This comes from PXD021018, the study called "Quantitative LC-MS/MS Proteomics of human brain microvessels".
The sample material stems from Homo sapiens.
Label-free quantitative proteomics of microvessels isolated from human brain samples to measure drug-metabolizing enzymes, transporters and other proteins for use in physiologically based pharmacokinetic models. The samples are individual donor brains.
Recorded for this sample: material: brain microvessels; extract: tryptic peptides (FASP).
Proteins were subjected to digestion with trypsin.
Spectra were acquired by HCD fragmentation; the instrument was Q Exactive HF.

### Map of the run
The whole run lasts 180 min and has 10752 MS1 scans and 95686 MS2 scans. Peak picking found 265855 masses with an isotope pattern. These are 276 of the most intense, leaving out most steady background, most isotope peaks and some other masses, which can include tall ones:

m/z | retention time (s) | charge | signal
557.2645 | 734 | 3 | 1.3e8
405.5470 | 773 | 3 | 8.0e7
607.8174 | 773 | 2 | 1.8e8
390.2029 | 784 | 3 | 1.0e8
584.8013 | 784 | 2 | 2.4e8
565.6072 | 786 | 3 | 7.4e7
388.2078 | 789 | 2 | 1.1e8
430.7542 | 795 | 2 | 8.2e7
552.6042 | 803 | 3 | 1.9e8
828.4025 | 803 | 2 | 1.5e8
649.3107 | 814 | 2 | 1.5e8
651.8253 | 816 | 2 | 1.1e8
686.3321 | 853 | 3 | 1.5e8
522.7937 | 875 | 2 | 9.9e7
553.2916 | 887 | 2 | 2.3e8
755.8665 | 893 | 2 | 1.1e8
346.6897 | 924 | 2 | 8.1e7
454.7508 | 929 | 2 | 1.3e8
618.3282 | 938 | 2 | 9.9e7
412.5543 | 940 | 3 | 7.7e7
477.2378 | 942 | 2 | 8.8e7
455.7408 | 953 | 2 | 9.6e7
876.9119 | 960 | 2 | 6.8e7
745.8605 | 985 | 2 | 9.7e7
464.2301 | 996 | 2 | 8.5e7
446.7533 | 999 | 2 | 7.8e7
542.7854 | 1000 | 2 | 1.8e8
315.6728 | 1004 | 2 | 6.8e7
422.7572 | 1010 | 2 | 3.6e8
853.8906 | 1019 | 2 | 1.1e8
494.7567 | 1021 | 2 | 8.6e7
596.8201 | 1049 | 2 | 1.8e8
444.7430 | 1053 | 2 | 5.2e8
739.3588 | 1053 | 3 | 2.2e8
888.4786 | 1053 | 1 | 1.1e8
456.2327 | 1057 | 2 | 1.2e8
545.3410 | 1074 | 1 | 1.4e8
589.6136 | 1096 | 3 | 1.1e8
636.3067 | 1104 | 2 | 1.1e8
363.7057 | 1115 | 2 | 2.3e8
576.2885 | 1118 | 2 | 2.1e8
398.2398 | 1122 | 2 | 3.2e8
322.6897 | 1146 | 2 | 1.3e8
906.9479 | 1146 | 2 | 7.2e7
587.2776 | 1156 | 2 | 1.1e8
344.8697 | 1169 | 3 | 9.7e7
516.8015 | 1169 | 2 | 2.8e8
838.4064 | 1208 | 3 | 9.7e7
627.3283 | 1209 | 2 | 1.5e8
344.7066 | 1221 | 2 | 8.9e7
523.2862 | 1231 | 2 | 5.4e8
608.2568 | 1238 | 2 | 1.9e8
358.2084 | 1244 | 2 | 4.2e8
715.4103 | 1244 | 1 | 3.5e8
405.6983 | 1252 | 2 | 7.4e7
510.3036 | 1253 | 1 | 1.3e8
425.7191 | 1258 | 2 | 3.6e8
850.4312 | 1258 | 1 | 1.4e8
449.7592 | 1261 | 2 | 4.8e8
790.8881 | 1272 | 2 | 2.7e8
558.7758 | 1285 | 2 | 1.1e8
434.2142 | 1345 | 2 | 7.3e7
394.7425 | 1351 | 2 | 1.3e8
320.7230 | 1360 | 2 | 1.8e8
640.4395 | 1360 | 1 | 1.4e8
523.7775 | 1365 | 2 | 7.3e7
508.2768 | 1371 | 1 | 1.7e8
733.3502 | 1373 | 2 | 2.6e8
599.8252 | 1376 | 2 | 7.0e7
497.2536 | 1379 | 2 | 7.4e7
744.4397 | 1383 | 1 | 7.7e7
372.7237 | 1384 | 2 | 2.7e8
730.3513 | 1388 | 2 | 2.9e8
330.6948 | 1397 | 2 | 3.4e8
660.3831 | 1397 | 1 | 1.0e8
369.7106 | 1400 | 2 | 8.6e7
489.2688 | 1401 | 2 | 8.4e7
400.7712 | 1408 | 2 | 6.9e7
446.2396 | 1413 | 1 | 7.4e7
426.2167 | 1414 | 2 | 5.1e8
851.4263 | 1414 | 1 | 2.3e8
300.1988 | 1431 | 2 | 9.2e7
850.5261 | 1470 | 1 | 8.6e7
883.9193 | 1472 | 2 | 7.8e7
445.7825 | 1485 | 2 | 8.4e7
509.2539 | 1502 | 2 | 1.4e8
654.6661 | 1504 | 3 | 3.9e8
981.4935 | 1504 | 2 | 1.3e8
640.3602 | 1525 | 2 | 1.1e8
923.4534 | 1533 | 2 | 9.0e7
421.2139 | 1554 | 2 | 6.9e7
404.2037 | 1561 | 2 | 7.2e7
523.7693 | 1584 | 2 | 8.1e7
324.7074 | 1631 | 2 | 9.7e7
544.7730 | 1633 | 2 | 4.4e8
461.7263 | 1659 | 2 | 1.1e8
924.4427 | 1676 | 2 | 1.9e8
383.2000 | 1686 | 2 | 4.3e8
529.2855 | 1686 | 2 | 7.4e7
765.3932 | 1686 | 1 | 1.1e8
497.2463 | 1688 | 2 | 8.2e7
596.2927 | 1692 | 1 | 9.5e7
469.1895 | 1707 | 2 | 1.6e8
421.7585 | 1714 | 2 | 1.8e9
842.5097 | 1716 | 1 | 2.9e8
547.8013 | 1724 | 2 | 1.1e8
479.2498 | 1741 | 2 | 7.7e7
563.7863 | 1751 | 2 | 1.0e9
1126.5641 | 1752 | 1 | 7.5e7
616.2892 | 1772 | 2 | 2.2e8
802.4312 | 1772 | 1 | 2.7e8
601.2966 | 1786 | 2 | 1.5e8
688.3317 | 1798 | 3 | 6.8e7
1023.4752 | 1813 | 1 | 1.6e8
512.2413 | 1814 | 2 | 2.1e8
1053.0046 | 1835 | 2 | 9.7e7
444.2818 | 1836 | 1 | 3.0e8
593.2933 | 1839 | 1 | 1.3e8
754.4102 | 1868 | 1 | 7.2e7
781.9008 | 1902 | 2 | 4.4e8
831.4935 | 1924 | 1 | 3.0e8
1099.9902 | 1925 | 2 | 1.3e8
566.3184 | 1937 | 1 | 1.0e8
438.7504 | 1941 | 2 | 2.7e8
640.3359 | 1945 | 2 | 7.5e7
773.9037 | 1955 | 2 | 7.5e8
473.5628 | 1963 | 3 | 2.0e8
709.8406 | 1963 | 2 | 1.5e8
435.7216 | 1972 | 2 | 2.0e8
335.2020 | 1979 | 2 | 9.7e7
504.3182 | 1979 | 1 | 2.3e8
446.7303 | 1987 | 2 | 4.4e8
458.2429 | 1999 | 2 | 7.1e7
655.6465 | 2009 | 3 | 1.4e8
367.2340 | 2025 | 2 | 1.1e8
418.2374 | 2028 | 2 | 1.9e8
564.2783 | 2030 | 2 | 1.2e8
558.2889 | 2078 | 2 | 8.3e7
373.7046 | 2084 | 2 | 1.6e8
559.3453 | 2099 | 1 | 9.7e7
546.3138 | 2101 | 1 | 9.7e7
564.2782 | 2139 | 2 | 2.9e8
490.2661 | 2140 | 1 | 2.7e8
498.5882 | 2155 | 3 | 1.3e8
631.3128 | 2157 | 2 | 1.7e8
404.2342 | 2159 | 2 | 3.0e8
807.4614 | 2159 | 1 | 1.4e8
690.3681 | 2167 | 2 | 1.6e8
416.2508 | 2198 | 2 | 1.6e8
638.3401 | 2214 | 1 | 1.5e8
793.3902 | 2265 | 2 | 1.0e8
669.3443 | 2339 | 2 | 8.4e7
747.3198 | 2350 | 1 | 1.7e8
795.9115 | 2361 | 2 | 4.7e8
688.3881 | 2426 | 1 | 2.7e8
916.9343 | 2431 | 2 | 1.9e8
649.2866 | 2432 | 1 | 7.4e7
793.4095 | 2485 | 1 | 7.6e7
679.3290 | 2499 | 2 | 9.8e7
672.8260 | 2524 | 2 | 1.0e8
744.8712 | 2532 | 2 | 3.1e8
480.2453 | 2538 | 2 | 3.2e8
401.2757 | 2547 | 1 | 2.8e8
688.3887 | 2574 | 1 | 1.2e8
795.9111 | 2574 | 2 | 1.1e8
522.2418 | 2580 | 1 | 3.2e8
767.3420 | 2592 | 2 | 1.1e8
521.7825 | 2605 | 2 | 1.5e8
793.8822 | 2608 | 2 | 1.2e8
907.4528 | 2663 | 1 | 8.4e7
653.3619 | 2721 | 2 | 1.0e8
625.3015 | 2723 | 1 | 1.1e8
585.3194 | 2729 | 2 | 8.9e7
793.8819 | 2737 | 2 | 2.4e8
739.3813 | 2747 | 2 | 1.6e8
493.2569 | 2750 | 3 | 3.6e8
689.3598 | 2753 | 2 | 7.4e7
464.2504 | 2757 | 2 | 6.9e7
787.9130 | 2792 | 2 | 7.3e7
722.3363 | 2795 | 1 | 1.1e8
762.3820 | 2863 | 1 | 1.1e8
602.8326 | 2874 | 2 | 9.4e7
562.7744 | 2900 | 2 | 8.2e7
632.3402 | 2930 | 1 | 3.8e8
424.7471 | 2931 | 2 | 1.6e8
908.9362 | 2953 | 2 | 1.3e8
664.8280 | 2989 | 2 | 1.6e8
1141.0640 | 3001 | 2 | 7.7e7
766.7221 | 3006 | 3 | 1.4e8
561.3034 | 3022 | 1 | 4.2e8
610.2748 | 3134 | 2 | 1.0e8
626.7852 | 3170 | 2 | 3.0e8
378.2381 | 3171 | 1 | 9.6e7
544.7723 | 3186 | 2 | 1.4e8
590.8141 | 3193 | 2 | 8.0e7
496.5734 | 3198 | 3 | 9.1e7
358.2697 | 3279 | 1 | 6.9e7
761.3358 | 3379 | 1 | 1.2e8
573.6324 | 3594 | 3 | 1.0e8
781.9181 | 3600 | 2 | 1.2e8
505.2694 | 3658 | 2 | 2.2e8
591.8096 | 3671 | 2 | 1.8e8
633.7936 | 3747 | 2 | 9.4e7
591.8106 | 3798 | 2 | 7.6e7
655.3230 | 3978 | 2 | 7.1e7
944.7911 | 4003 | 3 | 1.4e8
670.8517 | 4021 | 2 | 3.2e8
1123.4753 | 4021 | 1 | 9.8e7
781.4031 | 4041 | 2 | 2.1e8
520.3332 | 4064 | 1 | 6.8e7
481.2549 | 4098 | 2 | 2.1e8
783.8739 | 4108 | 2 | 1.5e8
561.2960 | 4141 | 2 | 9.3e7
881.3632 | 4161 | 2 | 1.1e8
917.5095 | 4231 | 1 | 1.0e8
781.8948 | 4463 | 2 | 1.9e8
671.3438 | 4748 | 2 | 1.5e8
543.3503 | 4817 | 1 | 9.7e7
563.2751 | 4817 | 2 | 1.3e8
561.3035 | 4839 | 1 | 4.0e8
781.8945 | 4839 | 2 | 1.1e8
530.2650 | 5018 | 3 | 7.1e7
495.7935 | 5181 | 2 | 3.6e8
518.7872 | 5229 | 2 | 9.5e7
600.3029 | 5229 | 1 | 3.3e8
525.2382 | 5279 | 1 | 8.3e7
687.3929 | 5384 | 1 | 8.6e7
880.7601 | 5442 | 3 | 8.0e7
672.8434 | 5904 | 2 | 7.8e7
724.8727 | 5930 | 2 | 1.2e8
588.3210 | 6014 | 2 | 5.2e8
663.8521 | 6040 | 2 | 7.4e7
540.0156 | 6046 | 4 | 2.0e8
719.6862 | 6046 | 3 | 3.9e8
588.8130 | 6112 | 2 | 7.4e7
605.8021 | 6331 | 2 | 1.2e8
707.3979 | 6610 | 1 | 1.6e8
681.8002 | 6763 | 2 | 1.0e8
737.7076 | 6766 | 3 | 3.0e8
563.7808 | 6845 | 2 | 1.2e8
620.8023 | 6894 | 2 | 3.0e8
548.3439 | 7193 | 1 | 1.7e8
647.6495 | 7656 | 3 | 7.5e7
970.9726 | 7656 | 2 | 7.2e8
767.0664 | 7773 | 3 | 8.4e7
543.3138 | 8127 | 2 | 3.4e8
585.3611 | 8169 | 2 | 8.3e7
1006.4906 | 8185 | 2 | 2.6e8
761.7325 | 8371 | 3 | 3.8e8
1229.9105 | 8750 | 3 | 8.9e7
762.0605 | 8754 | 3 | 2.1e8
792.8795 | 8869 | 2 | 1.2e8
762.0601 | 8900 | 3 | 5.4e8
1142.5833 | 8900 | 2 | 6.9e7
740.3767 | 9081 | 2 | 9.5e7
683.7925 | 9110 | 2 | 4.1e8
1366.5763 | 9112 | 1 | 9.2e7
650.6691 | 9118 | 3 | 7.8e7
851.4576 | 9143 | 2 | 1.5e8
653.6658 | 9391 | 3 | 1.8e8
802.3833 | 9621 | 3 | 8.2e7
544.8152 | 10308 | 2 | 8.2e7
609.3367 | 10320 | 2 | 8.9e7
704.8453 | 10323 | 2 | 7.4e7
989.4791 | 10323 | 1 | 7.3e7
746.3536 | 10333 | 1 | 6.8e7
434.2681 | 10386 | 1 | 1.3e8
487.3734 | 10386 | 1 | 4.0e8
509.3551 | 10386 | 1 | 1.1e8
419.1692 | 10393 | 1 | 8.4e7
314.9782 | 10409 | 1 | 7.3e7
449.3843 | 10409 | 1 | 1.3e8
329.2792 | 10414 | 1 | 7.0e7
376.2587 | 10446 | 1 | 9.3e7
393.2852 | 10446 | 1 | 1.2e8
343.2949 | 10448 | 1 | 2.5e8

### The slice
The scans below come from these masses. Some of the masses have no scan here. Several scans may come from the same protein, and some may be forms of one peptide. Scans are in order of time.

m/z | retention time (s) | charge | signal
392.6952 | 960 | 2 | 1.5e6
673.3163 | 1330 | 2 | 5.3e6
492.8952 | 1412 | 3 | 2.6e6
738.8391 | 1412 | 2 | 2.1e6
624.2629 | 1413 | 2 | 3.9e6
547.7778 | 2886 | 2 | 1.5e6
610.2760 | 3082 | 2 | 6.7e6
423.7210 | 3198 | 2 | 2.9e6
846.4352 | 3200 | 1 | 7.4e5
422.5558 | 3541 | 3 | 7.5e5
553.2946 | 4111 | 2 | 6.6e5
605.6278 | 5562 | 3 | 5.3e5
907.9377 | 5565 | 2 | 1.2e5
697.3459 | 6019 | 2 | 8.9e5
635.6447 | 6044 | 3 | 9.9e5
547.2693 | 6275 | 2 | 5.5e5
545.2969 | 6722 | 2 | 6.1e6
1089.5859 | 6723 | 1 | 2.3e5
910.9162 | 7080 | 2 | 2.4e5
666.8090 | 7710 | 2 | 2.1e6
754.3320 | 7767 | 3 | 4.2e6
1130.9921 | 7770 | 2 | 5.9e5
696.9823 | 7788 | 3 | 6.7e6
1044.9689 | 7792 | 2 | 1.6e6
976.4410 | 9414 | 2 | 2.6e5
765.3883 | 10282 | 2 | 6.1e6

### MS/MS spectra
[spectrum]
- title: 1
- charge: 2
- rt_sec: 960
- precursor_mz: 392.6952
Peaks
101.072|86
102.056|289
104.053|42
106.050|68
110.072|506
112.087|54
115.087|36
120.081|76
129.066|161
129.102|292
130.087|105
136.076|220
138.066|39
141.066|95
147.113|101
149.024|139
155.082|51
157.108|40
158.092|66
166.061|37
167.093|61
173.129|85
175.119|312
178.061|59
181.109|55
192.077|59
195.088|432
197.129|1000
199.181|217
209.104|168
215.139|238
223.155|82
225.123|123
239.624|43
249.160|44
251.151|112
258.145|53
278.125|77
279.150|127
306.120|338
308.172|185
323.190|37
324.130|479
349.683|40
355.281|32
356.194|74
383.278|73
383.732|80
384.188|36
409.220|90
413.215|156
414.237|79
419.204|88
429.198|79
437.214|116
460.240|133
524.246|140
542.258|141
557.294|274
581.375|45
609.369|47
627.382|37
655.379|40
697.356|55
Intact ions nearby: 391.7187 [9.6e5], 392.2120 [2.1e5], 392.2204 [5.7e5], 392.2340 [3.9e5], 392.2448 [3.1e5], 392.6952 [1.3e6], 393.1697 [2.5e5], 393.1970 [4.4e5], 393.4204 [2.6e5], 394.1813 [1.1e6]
Candidate peptides:
* ELEGHIS (70%)
From: Myosin-11 (MYH11, P35749), if the peptide is right
Assignments:
  102.056 a1
  106.050 y1
  110.072 immonium H
  215.139 a2
  225.123 b2-H2O
  306.120 int. EGH-H2O
  308.172 int. GHI
  324.130 int. EGH
  356.194 y3
  413.215 y4
  429.198 b4
  437.214 int. LEGH
  524.246 y5-H2O
  542.258 y5

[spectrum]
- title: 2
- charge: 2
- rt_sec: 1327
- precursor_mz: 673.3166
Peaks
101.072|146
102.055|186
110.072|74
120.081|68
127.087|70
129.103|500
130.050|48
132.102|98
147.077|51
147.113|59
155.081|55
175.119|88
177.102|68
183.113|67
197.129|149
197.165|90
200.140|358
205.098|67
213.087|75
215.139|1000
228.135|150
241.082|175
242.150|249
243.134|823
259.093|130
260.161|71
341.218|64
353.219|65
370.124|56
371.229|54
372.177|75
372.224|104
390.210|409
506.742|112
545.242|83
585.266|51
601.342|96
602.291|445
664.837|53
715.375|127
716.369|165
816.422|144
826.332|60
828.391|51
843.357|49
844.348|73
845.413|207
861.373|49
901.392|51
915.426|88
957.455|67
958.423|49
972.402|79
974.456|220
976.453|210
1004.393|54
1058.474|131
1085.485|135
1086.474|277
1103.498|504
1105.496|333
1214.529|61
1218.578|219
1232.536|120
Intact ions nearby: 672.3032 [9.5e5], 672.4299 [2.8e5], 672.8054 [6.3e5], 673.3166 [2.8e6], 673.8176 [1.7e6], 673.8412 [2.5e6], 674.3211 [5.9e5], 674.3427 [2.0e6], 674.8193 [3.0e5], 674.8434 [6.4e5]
Candidate peptides:
* LEEEEDRGQQL (99%)
From: Myosin-11 (MYH11, P35749)
Assignments:
  101.072 immonium Q
  102.055 immonium E
  132.102 y1
  215.139 a2
  242.150 y2-H2O
  243.134 b2
  260.161 y2
  372.177 b3
  601.342 y5
  716.369 y6
  828.391 y7-NH3
  845.413 y7
  901.392 b7
  974.456 y8
  1058.474 a9
  1085.485 y9-H2O
  1086.474 b9
  1103.498 y9
  1214.529 b10
  1232.536 y10

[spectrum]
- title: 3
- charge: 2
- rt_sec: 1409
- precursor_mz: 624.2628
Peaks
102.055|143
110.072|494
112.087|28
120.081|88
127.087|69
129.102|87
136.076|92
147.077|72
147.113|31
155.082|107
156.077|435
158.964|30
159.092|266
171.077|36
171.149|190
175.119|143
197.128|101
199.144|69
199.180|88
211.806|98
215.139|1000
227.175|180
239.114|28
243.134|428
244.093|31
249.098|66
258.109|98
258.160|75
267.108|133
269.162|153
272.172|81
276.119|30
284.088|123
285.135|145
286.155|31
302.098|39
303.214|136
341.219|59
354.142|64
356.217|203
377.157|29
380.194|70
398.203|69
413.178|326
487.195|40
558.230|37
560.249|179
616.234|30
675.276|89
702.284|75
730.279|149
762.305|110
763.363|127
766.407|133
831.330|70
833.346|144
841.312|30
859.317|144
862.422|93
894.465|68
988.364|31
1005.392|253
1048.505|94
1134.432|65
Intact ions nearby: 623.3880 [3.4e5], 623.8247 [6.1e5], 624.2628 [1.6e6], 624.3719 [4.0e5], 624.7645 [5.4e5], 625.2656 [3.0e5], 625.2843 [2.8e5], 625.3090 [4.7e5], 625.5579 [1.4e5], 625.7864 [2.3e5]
Candidate peptides:
* LEGDASDFHEQ (99%)
From: Myosin-11 (MYH11, P35749)
Assignments:
  102.055 immonium E
  110.072 immonium H
  120.081 immonium F
  147.077 y1
  215.139 a2
  239.114 int. HE-CO
  243.134 b2
  244.093 int. GDA
  249.098 int. HE-H2O
  258.109 y2-H2O
  267.108 int. HE
  276.119 y2
  284.088 int. EGD-H2O
  285.135 int. FH
  302.098 int. EGD
  413.178 y3
  487.195 int. SDFH
  560.249 y4
  675.276 y5
  762.305 y6
  833.346 y7
  988.364 y9-NH3
  1005.392 y9
  1134.432 y10

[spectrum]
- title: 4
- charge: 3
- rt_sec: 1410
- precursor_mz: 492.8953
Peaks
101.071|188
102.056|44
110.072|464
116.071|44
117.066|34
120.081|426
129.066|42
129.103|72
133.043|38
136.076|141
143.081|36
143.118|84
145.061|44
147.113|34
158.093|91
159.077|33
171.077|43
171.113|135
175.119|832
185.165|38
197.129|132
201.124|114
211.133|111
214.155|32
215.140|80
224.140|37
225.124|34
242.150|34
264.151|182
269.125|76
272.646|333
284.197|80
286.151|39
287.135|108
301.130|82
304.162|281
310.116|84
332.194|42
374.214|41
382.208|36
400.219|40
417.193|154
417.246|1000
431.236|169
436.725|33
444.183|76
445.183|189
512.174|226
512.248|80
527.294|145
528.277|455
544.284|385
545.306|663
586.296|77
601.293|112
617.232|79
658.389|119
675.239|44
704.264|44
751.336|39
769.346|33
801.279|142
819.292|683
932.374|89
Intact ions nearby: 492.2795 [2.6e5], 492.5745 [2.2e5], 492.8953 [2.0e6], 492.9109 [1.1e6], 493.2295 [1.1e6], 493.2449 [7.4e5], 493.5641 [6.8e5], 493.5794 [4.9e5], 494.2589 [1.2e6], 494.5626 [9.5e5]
Candidate peptides:
* GSYHGDSDLQLER (99%)
From: Tubulin beta-2B chain (TUBB2B, Q9BVA1) (or a close relative)
Assignments:
  101.071 immonium Q
  102.056 immonium E
  110.072 immonium H
  117.066 a2
  136.076 immonium Y
  145.061 b2
  158.093 y1-NH3
  175.119 y1
  214.155 int. LQ-CO
  242.150 int. LQ
  264.151 y4-H2O^2
  286.151 y2-H2O
  287.135 y2-NH3
  301.130 int. YH
  304.162 y2
  310.116 int. HGD
  400.219 y3-NH3
  417.246 y3
  445.183 b4
  527.294 y4-H2O
  528.277 y4-NH3
  545.306 y4
  617.232 b6
  658.389 y5
  704.264 b7
  801.279 b8-H2O
  819.292 b8
  932.374 b9

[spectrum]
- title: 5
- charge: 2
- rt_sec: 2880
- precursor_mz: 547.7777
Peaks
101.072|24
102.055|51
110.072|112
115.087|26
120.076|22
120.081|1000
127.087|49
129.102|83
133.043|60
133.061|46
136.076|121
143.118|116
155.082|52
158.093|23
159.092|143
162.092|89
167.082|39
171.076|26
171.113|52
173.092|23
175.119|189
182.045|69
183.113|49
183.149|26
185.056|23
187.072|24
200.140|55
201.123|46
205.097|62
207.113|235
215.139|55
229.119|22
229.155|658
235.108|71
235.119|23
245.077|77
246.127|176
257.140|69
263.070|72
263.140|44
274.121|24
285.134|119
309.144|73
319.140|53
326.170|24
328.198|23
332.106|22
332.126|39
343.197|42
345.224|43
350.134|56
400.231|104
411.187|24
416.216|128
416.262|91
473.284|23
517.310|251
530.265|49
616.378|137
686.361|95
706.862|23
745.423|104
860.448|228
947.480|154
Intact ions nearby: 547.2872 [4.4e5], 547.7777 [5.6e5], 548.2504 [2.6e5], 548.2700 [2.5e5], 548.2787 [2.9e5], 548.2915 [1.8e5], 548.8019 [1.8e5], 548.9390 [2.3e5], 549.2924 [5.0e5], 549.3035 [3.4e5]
Candidate peptides:
* FSDEVTAGLR (99%)
From: 116 kDa U5 small nuclear ribonucleoprotein component (EFTUD2, Q15029)
Assignments:
  102.055 immonium E
  120.081 immonium F
  143.118 int. GL-CO
  155.082 int. TA-H2O
  158.093 y1-NH3
  171.113 int. GL
  173.092 int. TA
  175.119 y1
  183.113 int. VT-H2O
  201.123 int. VT
  207.113 a2
  229.119 int. EV
  235.108 b2
  245.077 int. DE
  328.198 y3-NH3
  332.106 int. SDE
  332.126 b3-H2O
  343.197 int. TAGL
  345.224 y3
  350.134 b3
  416.262 y4
  517.310 y5
  616.378 y6
  745.423 y7
  860.448 y8
  947.480 y9

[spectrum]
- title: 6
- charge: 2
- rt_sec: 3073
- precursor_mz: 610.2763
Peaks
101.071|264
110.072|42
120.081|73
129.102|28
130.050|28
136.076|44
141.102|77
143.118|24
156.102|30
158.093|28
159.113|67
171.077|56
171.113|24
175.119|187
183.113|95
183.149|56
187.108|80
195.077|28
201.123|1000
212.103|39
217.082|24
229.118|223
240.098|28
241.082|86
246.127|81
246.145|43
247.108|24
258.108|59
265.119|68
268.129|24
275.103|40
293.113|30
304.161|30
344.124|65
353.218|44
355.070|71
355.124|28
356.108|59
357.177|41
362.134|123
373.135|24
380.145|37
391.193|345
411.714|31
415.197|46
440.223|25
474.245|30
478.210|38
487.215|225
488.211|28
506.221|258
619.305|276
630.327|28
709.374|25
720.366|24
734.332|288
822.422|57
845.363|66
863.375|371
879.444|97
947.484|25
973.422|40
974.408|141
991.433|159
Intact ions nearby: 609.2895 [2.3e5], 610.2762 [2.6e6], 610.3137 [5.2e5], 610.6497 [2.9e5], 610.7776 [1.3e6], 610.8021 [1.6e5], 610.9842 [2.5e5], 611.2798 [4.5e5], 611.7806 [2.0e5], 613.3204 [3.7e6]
Candidate peptides:
* DLQEDLDSER (99%)
From: Myosin-11 (MYH11, P35749)
Assignments:
  101.071 immonium Q
  158.093 y1-NH3
  175.119 y1
  201.123 a2
  217.082 int. SE
  229.118 b2
  240.098 int. QE-H2O
  258.108 int. QE
  304.161 y2
  355.124 int. QED-H2O
  357.177 b3
  373.135 int. QED
  391.193 y3
  487.215 y8-H2O^2
  488.211 y4-H2O
  506.221 y4
  619.305 y5
  734.332 y6
  845.363 y7-H2O
  863.375 y7
  973.422 y8-H2O
  974.408 y8-NH3
  991.433 y8

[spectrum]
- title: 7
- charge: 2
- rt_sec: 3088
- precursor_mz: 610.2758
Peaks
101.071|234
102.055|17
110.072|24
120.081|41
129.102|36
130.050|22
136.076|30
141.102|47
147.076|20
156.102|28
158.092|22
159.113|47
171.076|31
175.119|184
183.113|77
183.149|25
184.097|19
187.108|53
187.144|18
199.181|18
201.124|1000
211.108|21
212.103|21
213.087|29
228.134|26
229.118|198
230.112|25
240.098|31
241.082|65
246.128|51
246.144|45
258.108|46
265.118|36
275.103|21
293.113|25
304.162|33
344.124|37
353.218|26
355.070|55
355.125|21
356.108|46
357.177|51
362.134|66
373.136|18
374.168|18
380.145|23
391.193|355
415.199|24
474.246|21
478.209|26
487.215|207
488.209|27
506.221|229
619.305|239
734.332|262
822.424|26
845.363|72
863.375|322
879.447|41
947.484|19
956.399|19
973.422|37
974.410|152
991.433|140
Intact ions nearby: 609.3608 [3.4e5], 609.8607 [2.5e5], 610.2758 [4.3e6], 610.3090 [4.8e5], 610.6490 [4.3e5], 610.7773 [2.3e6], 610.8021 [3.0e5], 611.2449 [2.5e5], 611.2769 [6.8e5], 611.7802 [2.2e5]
The same precursor as scan 6 and at about the same time. Shared peaks include that scan's y1, y2, y3, y4, y5, y6, y7 and y8.
Candidate peptides:
* DLQEDLDSER (99%)
From: Myosin-11 (MYH11, P35749)
Assignments:
  101.071 immonium Q
  102.055 immonium E
  158.092 y1-NH3
  175.119 y1
  201.124 a2
  211.108 b2-H2O
  229.118 b2
  230.112 int. QE-CO
  240.098 int. QE-H2O
  258.108 int. QE
  304.162 y2
  355.125 int. QED-H2O
  357.177 b3
  373.136 int. QED
  374.168 y3-NH3
  391.193 y3
  487.215 y8-H2O^2
  488.209 y4-H2O
  506.221 y4
  619.305 y5
  734.332 y6
  845.363 y7-H2O
  863.375 y7
  973.422 y8-H2O
  974.410 y8-NH3
  991.433 y8

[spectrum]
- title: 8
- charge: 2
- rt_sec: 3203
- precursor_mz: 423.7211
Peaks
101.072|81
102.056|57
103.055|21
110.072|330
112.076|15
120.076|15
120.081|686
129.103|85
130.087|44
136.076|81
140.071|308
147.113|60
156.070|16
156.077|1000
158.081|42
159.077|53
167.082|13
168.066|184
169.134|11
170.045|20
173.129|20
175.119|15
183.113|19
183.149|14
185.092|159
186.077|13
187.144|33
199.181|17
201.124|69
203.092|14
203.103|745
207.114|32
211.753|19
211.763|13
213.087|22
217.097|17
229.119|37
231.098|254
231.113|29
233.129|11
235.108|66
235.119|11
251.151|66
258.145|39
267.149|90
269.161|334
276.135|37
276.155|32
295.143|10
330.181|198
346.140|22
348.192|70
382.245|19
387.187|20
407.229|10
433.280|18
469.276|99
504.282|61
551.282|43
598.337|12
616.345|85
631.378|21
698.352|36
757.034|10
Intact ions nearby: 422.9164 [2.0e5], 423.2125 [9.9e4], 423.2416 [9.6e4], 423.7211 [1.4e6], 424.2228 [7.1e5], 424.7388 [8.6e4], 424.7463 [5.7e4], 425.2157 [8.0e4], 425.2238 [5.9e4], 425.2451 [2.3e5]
Candidate peptides:
* TEFSIIH (99%)
From: Myosin-11 (MYH11, P35749)
Assignments:
  102.056 immonium E
  110.072 immonium H
  120.081 immonium F
  156.077 y1
  173.129 int. SI-CO
  183.113 int. SI-H2O
  201.124 int. SI
  203.103 a2
  207.114 int. FS-CO
  213.087 b2-H2O
  217.097 int. FS-H2O
  231.098 b2
  235.108 int. FS
  251.151 y2-H2O
  269.161 y2
  330.181 int. FSI-H2O
  348.192 int. FSI
  382.245 y3
  469.276 y4
  598.337 y5-H2O
  616.345 y5

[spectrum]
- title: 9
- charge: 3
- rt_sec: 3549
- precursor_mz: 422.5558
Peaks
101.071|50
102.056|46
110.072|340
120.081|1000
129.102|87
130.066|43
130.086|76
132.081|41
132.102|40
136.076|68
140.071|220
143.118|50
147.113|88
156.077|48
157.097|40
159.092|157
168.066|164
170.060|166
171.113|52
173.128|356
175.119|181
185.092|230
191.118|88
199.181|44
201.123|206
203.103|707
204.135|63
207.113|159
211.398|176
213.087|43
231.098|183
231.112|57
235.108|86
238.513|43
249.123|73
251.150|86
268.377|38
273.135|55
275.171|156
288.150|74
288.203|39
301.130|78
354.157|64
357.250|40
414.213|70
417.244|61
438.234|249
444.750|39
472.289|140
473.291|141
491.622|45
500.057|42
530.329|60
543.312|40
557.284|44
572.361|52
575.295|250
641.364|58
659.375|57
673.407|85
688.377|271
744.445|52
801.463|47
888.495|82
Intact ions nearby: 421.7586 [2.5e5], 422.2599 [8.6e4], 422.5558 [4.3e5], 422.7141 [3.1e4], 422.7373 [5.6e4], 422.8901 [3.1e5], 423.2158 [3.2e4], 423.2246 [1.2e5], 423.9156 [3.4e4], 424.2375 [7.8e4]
Relative to scan 8, this peptide measures about 419.22 Da heavier. Shared peaks include that scan's b2. Shifted by that mass: that scan's y1 to 575.295 (y5 here), y2 to 688.377 (y6 here), y3 to 801.463 (y7 here), y4 to 888.495 (y8 here).
Candidate peptides:
* TEFSIIHYAGK (99%)
From: Myosin-11 (MYH11, P35749)
Assignments:
  102.056 immonium E
  110.072 immonium H
  120.081 immonium F
  129.102 y1-H2O
  130.086 y1-NH3
  136.076 immonium Y
  147.113 y1
  173.128 int. SI-CO
  201.123 int. SI
  203.103 a2
  204.135 y2
  207.113 int. FS-CO
  213.087 b2-H2O
  231.098 b2
  235.108 int. FS
  251.150 int. IH
  273.135 int. HY-CO
  275.171 y3
  288.150 y5^2
  301.130 int. HY
  414.213 int. IHY
  438.234 y4
  444.750 y8^2
  575.295 y5
  688.377 y6
  801.463 y7
  888.495 y8

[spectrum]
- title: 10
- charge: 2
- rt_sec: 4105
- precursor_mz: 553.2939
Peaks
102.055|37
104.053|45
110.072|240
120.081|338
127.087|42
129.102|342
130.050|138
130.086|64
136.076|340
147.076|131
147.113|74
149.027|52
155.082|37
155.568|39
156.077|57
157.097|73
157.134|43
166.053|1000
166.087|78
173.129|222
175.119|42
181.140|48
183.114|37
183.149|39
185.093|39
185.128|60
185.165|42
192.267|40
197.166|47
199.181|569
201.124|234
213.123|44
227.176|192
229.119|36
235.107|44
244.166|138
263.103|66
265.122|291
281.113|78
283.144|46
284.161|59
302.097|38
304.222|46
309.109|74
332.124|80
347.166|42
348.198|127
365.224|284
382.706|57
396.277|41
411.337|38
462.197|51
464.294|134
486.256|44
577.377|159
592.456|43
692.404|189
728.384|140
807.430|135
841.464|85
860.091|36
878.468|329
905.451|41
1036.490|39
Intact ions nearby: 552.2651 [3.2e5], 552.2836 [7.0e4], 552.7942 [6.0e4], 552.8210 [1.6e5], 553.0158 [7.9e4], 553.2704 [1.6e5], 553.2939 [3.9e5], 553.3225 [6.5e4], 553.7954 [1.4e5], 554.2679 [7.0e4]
Candidate peptides:
* KLEDEILVM[Oxidation] (99%)
From: Myosin-11 (MYH11, P35749)
Assignments:
  102.055 immonium E
  104.053 immonium M
  166.053 y1
  201.124 y2-CH4SO
  265.122 y2
  486.256 b4
  728.384 b6
  841.464 b7

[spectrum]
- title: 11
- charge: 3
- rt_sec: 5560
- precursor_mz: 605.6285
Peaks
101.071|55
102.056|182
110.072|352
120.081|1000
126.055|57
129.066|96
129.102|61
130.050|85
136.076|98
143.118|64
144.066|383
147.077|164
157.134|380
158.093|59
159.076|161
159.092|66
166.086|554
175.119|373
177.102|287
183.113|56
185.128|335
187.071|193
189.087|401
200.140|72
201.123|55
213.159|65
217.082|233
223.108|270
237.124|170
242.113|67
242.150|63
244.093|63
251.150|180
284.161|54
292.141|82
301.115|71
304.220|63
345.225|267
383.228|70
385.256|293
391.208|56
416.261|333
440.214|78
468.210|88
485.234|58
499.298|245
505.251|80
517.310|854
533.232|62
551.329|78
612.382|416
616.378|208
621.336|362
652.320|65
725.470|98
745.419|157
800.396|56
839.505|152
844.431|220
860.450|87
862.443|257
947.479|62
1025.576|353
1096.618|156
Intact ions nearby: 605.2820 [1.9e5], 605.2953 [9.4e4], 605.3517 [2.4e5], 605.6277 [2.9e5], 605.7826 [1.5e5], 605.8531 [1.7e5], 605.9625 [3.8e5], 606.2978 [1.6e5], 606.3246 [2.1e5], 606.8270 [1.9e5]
Relative to scan 5, this peptide measures about 720.32 Da heavier. The peaks in common include scan 5's y1, y3, y4, y5, y6, y7, y8 and y9.
Candidate peptides:
* DTPGHVNFSDEVTAGLR (99%)
From: 116 kDa U5 small nuclear ribonucleoprotein component (EFTUD2, Q15029)
Assignments:
  102.056 immonium E
  110.072 immonium H
  120.081 immonium F
  158.093 y1-NH3
  175.119 y1
  189.087 a2
  217.082 b2
  242.150 int. AGL
  292.141 int. PGH
  345.225 y3
  391.208 int. PGHV
  416.261 y4
  499.298 y5-H2O
  505.251 int. PGHVN
  517.310 y5
  616.378 y6
  652.320 int. PGHVNF
  745.419 y7
  860.450 y8
  947.479 y9

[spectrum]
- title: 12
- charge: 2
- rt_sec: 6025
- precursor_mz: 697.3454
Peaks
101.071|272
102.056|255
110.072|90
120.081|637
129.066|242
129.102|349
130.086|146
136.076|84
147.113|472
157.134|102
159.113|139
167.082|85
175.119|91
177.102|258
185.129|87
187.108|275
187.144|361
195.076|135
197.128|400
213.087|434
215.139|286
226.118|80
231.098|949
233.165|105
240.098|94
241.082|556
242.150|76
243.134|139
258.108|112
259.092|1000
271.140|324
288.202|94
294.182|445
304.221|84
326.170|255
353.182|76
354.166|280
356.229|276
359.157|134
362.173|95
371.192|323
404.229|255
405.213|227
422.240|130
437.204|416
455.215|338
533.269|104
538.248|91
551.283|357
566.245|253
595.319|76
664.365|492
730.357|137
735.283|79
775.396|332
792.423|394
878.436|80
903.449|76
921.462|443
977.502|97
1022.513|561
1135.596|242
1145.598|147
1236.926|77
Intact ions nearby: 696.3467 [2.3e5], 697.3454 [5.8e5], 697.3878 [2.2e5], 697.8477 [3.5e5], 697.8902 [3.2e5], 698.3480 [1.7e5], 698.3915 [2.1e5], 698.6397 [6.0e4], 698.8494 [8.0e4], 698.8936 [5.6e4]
Candidate peptides:
* EELTEQLEQFK (99%)
From: Myosin-11 (MYH11, P35749)
Assignments:
  101.071 immonium Q
  102.056 a1
  120.081 immonium F
  129.102 y1-H2O
  130.086 y1-NH3
  147.113 y1
  187.144 int. LT-CO
  197.128 int. LT-H2O
  215.139 int. LT
  231.098 a2
  240.098 int. EQ-H2O
  241.082 b2-H2O
  242.150 int. QL
  243.134 int. EL
  258.108 int. EQ
  259.092 b2
  294.182 y2
  353.182 int. EQL-H2O
  354.166 b3-H2O
  359.157 int. TEQ
  371.192 int. EQL
  404.229 y3-H2O
  405.213 y3-NH3
  422.240 y3
  455.215 b4-H2O
  533.269 y4-H2O
  551.283 y4
  664.365 y5
  775.396 y6-NH3
  792.423 y6
  903.449 y7-H2O
  921.462 y7
  1022.513 y8
  1135.596 y9

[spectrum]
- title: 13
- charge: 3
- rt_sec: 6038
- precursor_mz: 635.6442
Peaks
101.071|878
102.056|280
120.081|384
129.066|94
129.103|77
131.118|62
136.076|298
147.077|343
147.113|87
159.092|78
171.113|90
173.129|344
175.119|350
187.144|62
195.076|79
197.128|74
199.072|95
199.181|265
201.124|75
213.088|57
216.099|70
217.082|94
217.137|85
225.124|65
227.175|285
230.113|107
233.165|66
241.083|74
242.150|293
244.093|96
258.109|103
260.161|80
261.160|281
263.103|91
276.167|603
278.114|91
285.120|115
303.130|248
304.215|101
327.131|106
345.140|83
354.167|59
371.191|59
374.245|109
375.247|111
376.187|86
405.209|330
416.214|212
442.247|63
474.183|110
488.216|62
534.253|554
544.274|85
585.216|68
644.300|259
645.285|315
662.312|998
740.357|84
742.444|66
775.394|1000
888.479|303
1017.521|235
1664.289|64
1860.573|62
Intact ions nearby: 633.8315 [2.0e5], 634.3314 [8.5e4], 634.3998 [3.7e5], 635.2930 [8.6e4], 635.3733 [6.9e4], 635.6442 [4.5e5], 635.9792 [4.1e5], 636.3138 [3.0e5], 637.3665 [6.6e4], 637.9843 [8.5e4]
Candidate peptides:
* SSQLQDTQELLQEETR (98%)
From: Myosin-11 (MYH11, P35749)
Assignments:
  101.071 immonium Q
  102.056 immonium E
  147.077 a2
  175.119 y1
  199.072 int. DT-H2O
  199.181 int. LL-CO
  216.099 int. SQ
  217.082 int. DT
  227.175 int. LL
  230.113 int. TQ
  242.150 int. QL
  244.093 int. QD
  258.109 int. QE
  276.167 y2
  285.120 b3-H2O
  303.130 b3
  327.131 int. QDT-H2O
  345.140 int. QDT
  371.191 int. QEL
  405.209 y3
  416.214 b4
  474.183 int. DTQE
  534.253 y4
  544.274 b5
  644.300 y5-H2O
  645.285 y5-NH3
  662.312 y5
  775.394 y6
  888.479 y7
  1017.521 y8

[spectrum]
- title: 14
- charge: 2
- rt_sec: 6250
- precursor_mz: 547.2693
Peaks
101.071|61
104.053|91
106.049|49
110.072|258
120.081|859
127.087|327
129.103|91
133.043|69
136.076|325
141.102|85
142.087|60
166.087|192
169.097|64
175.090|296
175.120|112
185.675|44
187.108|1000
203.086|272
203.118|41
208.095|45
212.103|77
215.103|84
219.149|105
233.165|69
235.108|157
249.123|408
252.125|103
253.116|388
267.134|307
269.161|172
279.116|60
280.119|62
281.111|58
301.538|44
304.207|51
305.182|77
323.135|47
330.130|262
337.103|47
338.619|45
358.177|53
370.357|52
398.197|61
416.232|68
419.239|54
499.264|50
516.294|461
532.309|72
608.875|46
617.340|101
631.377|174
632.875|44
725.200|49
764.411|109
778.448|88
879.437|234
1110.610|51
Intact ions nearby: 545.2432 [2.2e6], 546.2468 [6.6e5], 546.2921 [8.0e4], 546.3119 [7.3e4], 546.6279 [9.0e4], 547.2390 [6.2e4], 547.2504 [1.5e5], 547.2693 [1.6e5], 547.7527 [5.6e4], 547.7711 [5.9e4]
Candidate peptides:
* DVDFTPPFR (99%)
From: Lysine--tRNA ligase (KARS1, Q15046)
Assignments:
  120.081 immonium F
  175.120 y1
  187.108 a2
  215.103 b2
  330.130 b3
  419.239 y3
  499.264 y4-NH3
  516.294 y4
  617.340 y5
  764.411 y6
  879.437 y7

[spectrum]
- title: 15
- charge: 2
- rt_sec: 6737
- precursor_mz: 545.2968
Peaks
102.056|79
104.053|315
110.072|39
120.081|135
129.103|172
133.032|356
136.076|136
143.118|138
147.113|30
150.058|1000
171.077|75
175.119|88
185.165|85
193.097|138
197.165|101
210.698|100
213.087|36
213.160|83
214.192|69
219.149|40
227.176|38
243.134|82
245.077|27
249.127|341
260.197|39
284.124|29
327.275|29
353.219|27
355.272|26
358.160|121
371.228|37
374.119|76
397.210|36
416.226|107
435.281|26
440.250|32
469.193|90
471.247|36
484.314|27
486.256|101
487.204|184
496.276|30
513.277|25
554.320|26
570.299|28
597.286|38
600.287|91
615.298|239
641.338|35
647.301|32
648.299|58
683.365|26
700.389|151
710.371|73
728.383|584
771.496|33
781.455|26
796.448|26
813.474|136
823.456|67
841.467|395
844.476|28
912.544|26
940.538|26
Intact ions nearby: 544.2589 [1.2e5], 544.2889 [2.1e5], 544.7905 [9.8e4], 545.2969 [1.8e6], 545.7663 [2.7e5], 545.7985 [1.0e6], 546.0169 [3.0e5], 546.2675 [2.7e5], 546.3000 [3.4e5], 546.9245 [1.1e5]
Compared with scan 10, this peptide measures about 15.99 Da lighter. The peaks in common include scan 10's b4, b6 and b7. Moved by the same mass: scan 10's y1 to 150.058, y2 to 249.127.
Candidate peptides:
* KLEDEILVM (99%)
From: Myosin-11 (MYH11, P35749)
Assignments:
  102.056 immonium E
  104.053 immonium M
  150.058 y1
  185.165 int. LV-CO
  213.160 int. LV
  214.192 a2
  227.176 int. IL
  243.134 int. LE
  245.077 int. ED
  249.127 y2
  353.219 b3-H2O
  358.160 int. LED
  371.228 b3
  374.119 int. EDE
  471.247 int. DEIL
  486.256 b4
  487.204 int. LEDE
  597.286 b5-H2O
  615.298 b5
  700.389 a6
  710.371 b6-H2O
  728.383 b6
  813.474 a7
  823.456 b7-H2O
  841.467 b7
  912.544 a8
  940.538 b8

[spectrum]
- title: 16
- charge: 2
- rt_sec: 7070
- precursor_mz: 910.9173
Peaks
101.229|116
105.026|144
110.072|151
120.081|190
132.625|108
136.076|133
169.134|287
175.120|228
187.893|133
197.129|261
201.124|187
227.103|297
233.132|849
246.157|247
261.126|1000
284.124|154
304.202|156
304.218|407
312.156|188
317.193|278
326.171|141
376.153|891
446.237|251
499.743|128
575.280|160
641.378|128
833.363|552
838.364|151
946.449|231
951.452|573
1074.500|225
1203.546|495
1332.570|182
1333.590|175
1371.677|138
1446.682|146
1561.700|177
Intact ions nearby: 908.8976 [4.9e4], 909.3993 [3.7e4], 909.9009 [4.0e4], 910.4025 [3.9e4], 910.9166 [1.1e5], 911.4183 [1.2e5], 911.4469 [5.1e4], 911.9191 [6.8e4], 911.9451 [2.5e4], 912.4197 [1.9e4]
Candidate peptides:
* M[Oxidation]LDLEEQLEEEEAAR (99%)
From: Myosin-11 (MYH11, P35749)
Assignments:
  175.120 y1
  197.129 b2-CH4SO
  233.132 a2
  246.157 y2
  261.126 b2
  312.156 b3-CH4SO
  317.193 y3
  376.153 b3
  446.237 y4
  575.280 y5
  833.363 y7
  946.449 y8
  1074.500 y9
  1203.546 y10

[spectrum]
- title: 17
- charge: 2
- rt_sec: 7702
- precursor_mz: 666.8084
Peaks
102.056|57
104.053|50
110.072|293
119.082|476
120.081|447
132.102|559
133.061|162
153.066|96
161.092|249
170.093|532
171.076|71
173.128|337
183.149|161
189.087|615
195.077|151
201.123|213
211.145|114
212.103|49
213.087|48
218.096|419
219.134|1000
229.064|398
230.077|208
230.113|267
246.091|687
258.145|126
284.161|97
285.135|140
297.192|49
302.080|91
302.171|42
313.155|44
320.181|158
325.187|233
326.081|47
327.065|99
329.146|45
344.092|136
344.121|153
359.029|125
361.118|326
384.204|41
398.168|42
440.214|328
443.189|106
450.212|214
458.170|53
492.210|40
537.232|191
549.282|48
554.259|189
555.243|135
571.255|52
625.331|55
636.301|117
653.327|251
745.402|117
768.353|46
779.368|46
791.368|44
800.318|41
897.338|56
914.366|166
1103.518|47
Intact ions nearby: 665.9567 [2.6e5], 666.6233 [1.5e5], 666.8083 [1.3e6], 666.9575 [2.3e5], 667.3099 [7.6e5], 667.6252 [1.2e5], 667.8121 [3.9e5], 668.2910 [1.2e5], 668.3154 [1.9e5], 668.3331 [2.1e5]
Candidate peptides:
* NMDPLNDNVTSL (99%)
From: Myosin-11 (MYH11, P35749)
Assignments:
  104.053 immonium M
  132.102 y1
  201.123 y2-H2O
  218.096 a2
  219.134 y2
  229.064 b2-NH3
  246.091 b2
  302.171 y3-H2O
  320.181 y3
  325.187 int. PLN
  329.146 int. DNV
  344.092 b3-NH3
  344.121 int. NDN
  361.118 b3
  440.214 int. DPLN
  443.189 int. NDNV
  458.170 b4
  554.259 int. PLNDN
  571.255 b5
  653.327 int. PLNDNV
  800.318 b7
  897.338 b8-NH3
  914.366 b8

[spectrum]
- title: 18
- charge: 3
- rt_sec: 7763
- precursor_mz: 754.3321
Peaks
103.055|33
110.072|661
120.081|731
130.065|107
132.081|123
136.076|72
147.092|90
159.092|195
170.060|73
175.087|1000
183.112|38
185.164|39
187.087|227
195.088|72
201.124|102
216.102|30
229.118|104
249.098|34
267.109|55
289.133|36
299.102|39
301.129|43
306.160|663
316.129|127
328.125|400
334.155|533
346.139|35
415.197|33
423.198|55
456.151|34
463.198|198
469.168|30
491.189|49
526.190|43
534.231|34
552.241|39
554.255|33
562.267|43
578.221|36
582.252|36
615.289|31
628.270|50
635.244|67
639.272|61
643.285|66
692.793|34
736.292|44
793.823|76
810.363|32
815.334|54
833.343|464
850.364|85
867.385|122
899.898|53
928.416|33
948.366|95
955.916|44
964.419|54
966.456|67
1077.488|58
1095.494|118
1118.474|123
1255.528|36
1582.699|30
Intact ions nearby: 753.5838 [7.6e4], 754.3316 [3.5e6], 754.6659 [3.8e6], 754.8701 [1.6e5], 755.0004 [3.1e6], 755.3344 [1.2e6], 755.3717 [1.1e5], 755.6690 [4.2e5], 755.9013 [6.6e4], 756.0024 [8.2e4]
Candidate peptides:
* FWEVISDEHGIDPTGSYHGD (99%)
From: Tubulin beta-2B chain (TUBB2B, Q9BVA1) (or a close relative)
Assignments:
  110.072 immonium H
  120.081 immonium F
  136.076 immonium Y
  159.092 immonium W
  183.112 int. IS-H2O
  195.088 int. HG
  201.124 int. IS
  229.118 int. EV
  249.098 int. EH-H2O
  267.109 int. EH
  301.129 int. YH
  306.160 a2
  316.129 int. WE
  328.125 y3
  334.155 b2
  415.197 int. WEV
  423.198 int. HGID
  463.198 b3
  469.168 int. SDEH
  491.189 y4
  562.267 b4
  578.221 y5
  628.270 y12^2
  635.244 y6
  643.285 y18^3
  692.793 y13^2
  736.292 y7
  793.823 y15^2
  815.334 y8-H2O
  833.343 y8
  850.364 y16^2
  899.898 y17^2
  948.366 y9
  964.419 y18^2
  1118.474 y11
  1255.528 y12

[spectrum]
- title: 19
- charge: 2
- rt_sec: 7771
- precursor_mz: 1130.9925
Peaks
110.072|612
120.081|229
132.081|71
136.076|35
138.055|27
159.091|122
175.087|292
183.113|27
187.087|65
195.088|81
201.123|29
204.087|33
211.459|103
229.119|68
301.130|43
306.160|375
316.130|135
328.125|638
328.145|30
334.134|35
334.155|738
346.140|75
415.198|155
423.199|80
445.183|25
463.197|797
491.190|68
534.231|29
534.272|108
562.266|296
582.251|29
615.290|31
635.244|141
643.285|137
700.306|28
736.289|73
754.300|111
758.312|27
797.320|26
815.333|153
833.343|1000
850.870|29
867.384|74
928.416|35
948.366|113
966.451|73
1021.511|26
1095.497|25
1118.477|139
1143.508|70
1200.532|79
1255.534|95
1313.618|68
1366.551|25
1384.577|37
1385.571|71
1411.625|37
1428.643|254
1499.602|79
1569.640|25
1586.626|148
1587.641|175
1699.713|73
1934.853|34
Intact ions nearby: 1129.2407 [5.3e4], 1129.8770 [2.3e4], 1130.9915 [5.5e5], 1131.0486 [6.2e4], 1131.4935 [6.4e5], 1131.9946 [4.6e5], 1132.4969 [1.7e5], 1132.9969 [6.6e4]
Same neutral mass as scan 18, at another charge and at about the same time. The peaks in common include that scan's y3, y4, y6, y7, y8, y9, y11 and y12.
Candidate peptides:
* FWEVISDEHGIDPTGSYHGD (99%)
From: Tubulin beta-2B chain (TUBB2B, Q9BVA1) (or a close relative)
Assignments:
  110.072 immonium H
  120.081 immonium F
  136.076 immonium Y
  159.091 immonium W
  183.113 int. IS-H2O
  195.088 int. HG
  201.123 int. IS
  229.119 int. EV
  301.130 int. YH
  306.160 a2
  316.130 int. WE
  328.125 y3
  334.155 b2
  415.198 int. WEV
  423.199 int. HGID
  445.183 b3-H2O
  463.197 b3
  491.190 y4
  534.272 a4
  562.266 b4
  635.244 y6
  643.285 int. PTGSYH
  736.289 y7
  815.333 y8-H2O
  833.343 y8
  948.366 y9
  1118.477 y11
  1143.508 b9
  1200.532 b10
  1255.534 y12
  1313.618 b11
  1384.577 y13
  1428.643 b12
  1499.602 y14
  1586.626 y15
  1587.641 y15 iso1
  1699.713 y16

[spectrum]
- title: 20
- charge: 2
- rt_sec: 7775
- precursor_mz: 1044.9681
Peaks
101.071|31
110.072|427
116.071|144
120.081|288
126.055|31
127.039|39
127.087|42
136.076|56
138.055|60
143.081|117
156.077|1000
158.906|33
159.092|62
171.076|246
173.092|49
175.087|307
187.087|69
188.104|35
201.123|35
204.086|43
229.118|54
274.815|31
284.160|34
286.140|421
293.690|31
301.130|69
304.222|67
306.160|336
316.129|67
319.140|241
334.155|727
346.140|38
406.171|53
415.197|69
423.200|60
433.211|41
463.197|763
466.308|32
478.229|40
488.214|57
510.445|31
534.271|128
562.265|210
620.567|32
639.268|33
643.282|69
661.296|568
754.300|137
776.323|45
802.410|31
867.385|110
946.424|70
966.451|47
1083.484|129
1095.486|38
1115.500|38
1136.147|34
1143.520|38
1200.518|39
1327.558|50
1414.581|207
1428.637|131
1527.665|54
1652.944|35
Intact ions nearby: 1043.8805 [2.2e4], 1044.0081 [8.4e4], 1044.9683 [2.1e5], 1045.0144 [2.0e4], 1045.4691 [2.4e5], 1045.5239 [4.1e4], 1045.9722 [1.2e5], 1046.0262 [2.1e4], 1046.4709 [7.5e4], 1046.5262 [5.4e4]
Compared with scan 19, this peptide measures about 172.05 Da lighter. Recurring here: that scan's b2, b3, b4, b9, b10 and b12. Moved by the same mass: scan 19's y3 to 156.077 (y1 here), y4 to 319.140 (y2 here), y8 to 661.296 (y6 here), y9 to 776.323 (y7 here), y11 to 946.424 (y9 here).
Candidate peptides:
* FWEVISDEHGIDPTGSYH (95%)
From: Tubulin beta-2B chain (TUBB2B, Q9BVA1) (or a close relative)
Assignments:
  110.072 immonium H
  120.081 immonium F
  136.076 immonium Y
  156.077 y1
  159.092 immonium W
  201.123 int. IS
  229.118 int. EV
  286.140 int. GID
  301.130 y2-H2O
  306.160 a2
  316.129 int. WE
  319.140 y2
  334.155 b2
  406.171 y3
  415.197 int. WEV
  423.200 int. HGID
  463.197 b3
  534.271 a4
  562.265 b4
  643.282 y6-H2O
  661.296 y6
  776.323 y7
  946.424 y9
  1083.484 y10
  1143.520 b9
  1200.518 b10
  1327.558 y12
  1414.581 y13
  1428.637 b12
  1527.665 y14

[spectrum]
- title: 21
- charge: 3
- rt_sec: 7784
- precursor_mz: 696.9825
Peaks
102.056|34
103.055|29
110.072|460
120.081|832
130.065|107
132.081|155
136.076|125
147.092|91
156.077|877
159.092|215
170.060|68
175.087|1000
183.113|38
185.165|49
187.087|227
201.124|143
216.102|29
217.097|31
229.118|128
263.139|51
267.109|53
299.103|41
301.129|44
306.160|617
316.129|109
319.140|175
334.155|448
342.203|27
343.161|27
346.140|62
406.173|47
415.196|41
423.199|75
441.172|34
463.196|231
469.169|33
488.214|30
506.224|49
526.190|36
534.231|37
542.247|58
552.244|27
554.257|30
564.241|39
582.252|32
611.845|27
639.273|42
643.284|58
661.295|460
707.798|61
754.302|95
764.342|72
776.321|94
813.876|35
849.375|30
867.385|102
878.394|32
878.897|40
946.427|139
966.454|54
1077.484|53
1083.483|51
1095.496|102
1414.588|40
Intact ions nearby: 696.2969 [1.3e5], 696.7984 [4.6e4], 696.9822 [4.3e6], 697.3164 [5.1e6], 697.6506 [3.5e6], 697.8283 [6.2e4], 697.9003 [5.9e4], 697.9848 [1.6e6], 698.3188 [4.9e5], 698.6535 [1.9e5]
The same neutral mass as scan 20, at another charge and at about the same time. Shared peaks include that scan's y1, y2, y3, y6, y7, y9, y10 and y13.
Candidate peptides:
* FWEVISDEHGIDPTGSYH (98%)
From: Tubulin beta-2B chain (TUBB2B, Q9BVA1) (or a close relative)
Assignments:
  102.056 immonium E
  110.072 immonium H
  120.081 immonium F
  136.076 immonium Y
  156.077 y1
  159.092 immonium W
  183.113 int. IS-H2O
  201.124 int. IS
  229.118 int. EV
  267.109 int. EH
  301.129 y2-H2O
  306.160 a2
  316.129 int. WE
  319.140 y2
  334.155 b2
  342.203 int. EVI
  343.161 int. PTGS
  406.173 y3
  415.196 int. WEV
  423.199 int. HGID
  463.196 b3
  469.169 int. SDEH
  506.224 int. PTGSY
  542.247 y10^2
  564.241 y5
  643.284 y6-H2O
  661.295 y6
  707.798 y13^2
  764.342 y14^2
  776.321 y7
  813.876 b14^2
  878.394 y16^2
  878.897 y16^2 iso1
  946.427 y9
  1083.483 y10
  1414.588 y13

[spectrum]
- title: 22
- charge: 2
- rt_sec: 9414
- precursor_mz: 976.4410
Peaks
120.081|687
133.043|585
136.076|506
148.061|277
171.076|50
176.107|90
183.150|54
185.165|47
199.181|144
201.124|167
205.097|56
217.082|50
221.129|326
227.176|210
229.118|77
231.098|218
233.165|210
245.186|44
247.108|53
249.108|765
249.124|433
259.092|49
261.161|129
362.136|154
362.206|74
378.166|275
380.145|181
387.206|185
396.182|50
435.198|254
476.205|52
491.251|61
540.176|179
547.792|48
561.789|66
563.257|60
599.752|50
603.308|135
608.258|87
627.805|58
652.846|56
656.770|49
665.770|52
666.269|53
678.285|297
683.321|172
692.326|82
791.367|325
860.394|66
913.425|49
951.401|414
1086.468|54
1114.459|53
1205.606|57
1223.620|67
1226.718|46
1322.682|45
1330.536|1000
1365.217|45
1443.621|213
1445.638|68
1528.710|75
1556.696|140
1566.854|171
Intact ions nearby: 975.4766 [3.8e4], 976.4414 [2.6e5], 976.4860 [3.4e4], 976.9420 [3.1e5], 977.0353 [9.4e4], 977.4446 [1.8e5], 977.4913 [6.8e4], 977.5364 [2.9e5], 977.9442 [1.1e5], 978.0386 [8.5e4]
Candidate peptides:
* RYDQDLC[Carbamidomethyl]YTDILFTE (99%)
From: 116 kDa U5 small nuclear ribonucleoprotein component (EFTUD2, Q15029)
Assignments:
  120.081 immonium F
  133.043 immonium C(cam)
  136.076 immonium Y
  148.061 y1
  199.181 int. IL-CO
  201.124 int. DL-CO
  217.082 int. TD
  221.129 int. FT-CO
  227.176 int. IL
  229.118 int. DL
  231.098 y2-H2O
  233.165 int. LF-CO
  249.108 y2
  249.124 int. FT
  261.161 int. LF
  362.136 int. YTD-H2O
  362.206 int. LFT
  378.166 y3-H2O
  380.145 int. YTD
  435.198 b3
  476.205 b7^2
  491.251 y4-H2O
  540.176 int. C[Carbamidomethyl]YTD
  563.257 b4
  599.752 b9-NH3^2
  608.258 b9^2
  656.770 b10-H2O^2
  665.770 b10^2
  666.269 b10^2 iso1
  678.285 b5
  791.367 b6
  951.401 b7
  1086.468 a8
  1114.459 b8
  1330.536 b10
  1443.621 b11
  1528.710 a12
  1556.696 b12

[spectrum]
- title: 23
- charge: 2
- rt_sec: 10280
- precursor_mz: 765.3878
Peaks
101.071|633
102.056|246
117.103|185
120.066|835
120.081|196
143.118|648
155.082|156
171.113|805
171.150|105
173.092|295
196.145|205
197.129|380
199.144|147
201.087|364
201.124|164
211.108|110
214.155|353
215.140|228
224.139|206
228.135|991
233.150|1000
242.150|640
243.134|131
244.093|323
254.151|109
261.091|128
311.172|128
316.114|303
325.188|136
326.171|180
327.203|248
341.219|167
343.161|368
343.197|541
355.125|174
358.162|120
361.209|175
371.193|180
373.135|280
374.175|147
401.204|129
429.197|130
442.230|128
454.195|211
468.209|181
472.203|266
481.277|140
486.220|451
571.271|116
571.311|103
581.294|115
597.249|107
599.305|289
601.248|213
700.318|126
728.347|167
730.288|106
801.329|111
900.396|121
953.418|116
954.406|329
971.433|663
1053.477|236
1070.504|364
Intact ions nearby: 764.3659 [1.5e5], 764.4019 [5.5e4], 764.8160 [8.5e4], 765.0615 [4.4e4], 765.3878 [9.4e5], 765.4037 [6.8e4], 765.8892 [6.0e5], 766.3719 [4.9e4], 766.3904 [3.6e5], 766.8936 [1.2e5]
Candidate peptides:
* GLAEDIENEVVQIT (99%)
From: 116 kDa U5 small nuclear ribonucleoprotein component (EFTUD2, Q15029)
Assignments:
  101.071 immonium Q
  102.056 y1-H2O
  120.066 y1
  143.118 a2
  171.113 b2
  171.150 int. VV-CO
  173.092 int. AE-CO
  199.144 int. VV
  201.087 int. AE
  214.155 a3
  215.140 y2-H2O
  224.139 b3-H2O
  228.135 int. VQ
  233.150 y2
  242.150 b3
  243.134 int. IE
  244.093 int. EN
  316.114 int. AED
  327.203 int. VVQ
  341.219 int. VQI
  343.161 int. NEV
  343.197 y3-H2O
  355.125 int. ENE-H2O
  358.162 int. EDI
  361.209 y3
  371.193 b4
  373.135 int. ENE
  429.197 int. LAED
  442.230 int. NEVV
  468.209 b5-H2O
  472.203 int. DIEN
  486.220 b5
  571.311 a6
  581.294 b6-H2O
  599.305 b6
  728.347 b7
  953.418 b9-H2O
  954.406 b9-NH3
  971.433 b9
  1053.477 b10-NH3
  1070.504 b10

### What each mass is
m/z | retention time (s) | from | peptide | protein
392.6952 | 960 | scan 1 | ELEGHIS (uncertain) | MYH11, if the peptide is right
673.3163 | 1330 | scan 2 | LEEEEDRGQQL | MYH11
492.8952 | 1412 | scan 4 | GSYHGDSDLQLER | TUBB2B (or a close relative)
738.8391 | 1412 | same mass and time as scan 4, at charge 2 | GSYHGDSDLQLER | TUBB2B (or a close relative)
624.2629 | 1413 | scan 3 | LEGDASDFHEQ | MYH11
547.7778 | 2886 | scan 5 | FSDEVTAGLR | EFTUD2
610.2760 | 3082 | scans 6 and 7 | DLQEDLDSER | MYH11
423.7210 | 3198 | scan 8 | TEFSIIH | MYH11
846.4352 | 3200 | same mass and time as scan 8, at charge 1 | TEFSIIH | MYH11
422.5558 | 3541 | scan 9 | TEFSIIHYAGK | MYH11
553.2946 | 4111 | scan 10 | KLEDEILVM[Oxidation] | MYH11
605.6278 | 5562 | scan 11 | DTPGHVNFSDEVTAGLR | EFTUD2
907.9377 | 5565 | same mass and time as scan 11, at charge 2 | DTPGHVNFSDEVTAGLR | EFTUD2
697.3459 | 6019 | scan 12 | EELTEQLEQFK | MYH11
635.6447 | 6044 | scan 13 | SSQLQDTQELLQEETR | MYH11
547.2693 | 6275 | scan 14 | DVDFTPPFR | KARS1
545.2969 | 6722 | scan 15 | KLEDEILVM | MYH11
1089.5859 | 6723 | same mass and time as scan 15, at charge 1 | KLEDEILVM | MYH11
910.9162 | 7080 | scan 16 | M[Oxidation]LDLEEQLEEEEAAR | MYH11
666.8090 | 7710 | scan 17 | NMDPLNDNVTSL | MYH11
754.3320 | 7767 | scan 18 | FWEVISDEHGIDPTGSYHGD | TUBB2B (or a close relative)
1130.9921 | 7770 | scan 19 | FWEVISDEHGIDPTGSYHGD | TUBB2B (or a close relative)
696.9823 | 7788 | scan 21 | FWEVISDEHGIDPTGSYH | TUBB2B (or a close relative)
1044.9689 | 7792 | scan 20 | FWEVISDEHGIDPTGSYH | TUBB2B (or a close relative)
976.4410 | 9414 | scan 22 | RYDQDLC[Carbamidomethyl]YTDILFTE | EFTUD2
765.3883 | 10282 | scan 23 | GLAEDIENEVVQIT | EFTUD2

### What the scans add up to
- Scans 2, 3, 6, 7, 8, 9, 10, 12, 13, 15, 16 and 17: 10 peptides of Myosin-11 (MYH11, P35749). These scans cover residues 573-583, 595-606, 931-941, 952-966, 982-990, 1060-1070, 1122-1131, 1206-1216 and 1314-1329 of its 1972 residues. Scan 1 may belong here too.
- Scans 4, 18, 19, 20 and 21: 3 peptides of Tubulin beta-2B chain (TUBB2B, Q9BVA1). These scans cover residues 20-46 of its 445 residues. Each could also come from a close relative.
- Scans 5, 11, 22 and 23: 4 peptides of 116 kDa U5 small nuclear ribonucleoprotein component (EFTUD2, Q15029). These scans cover residues 160-174, 204-220 and 695-708 of its 972 residues.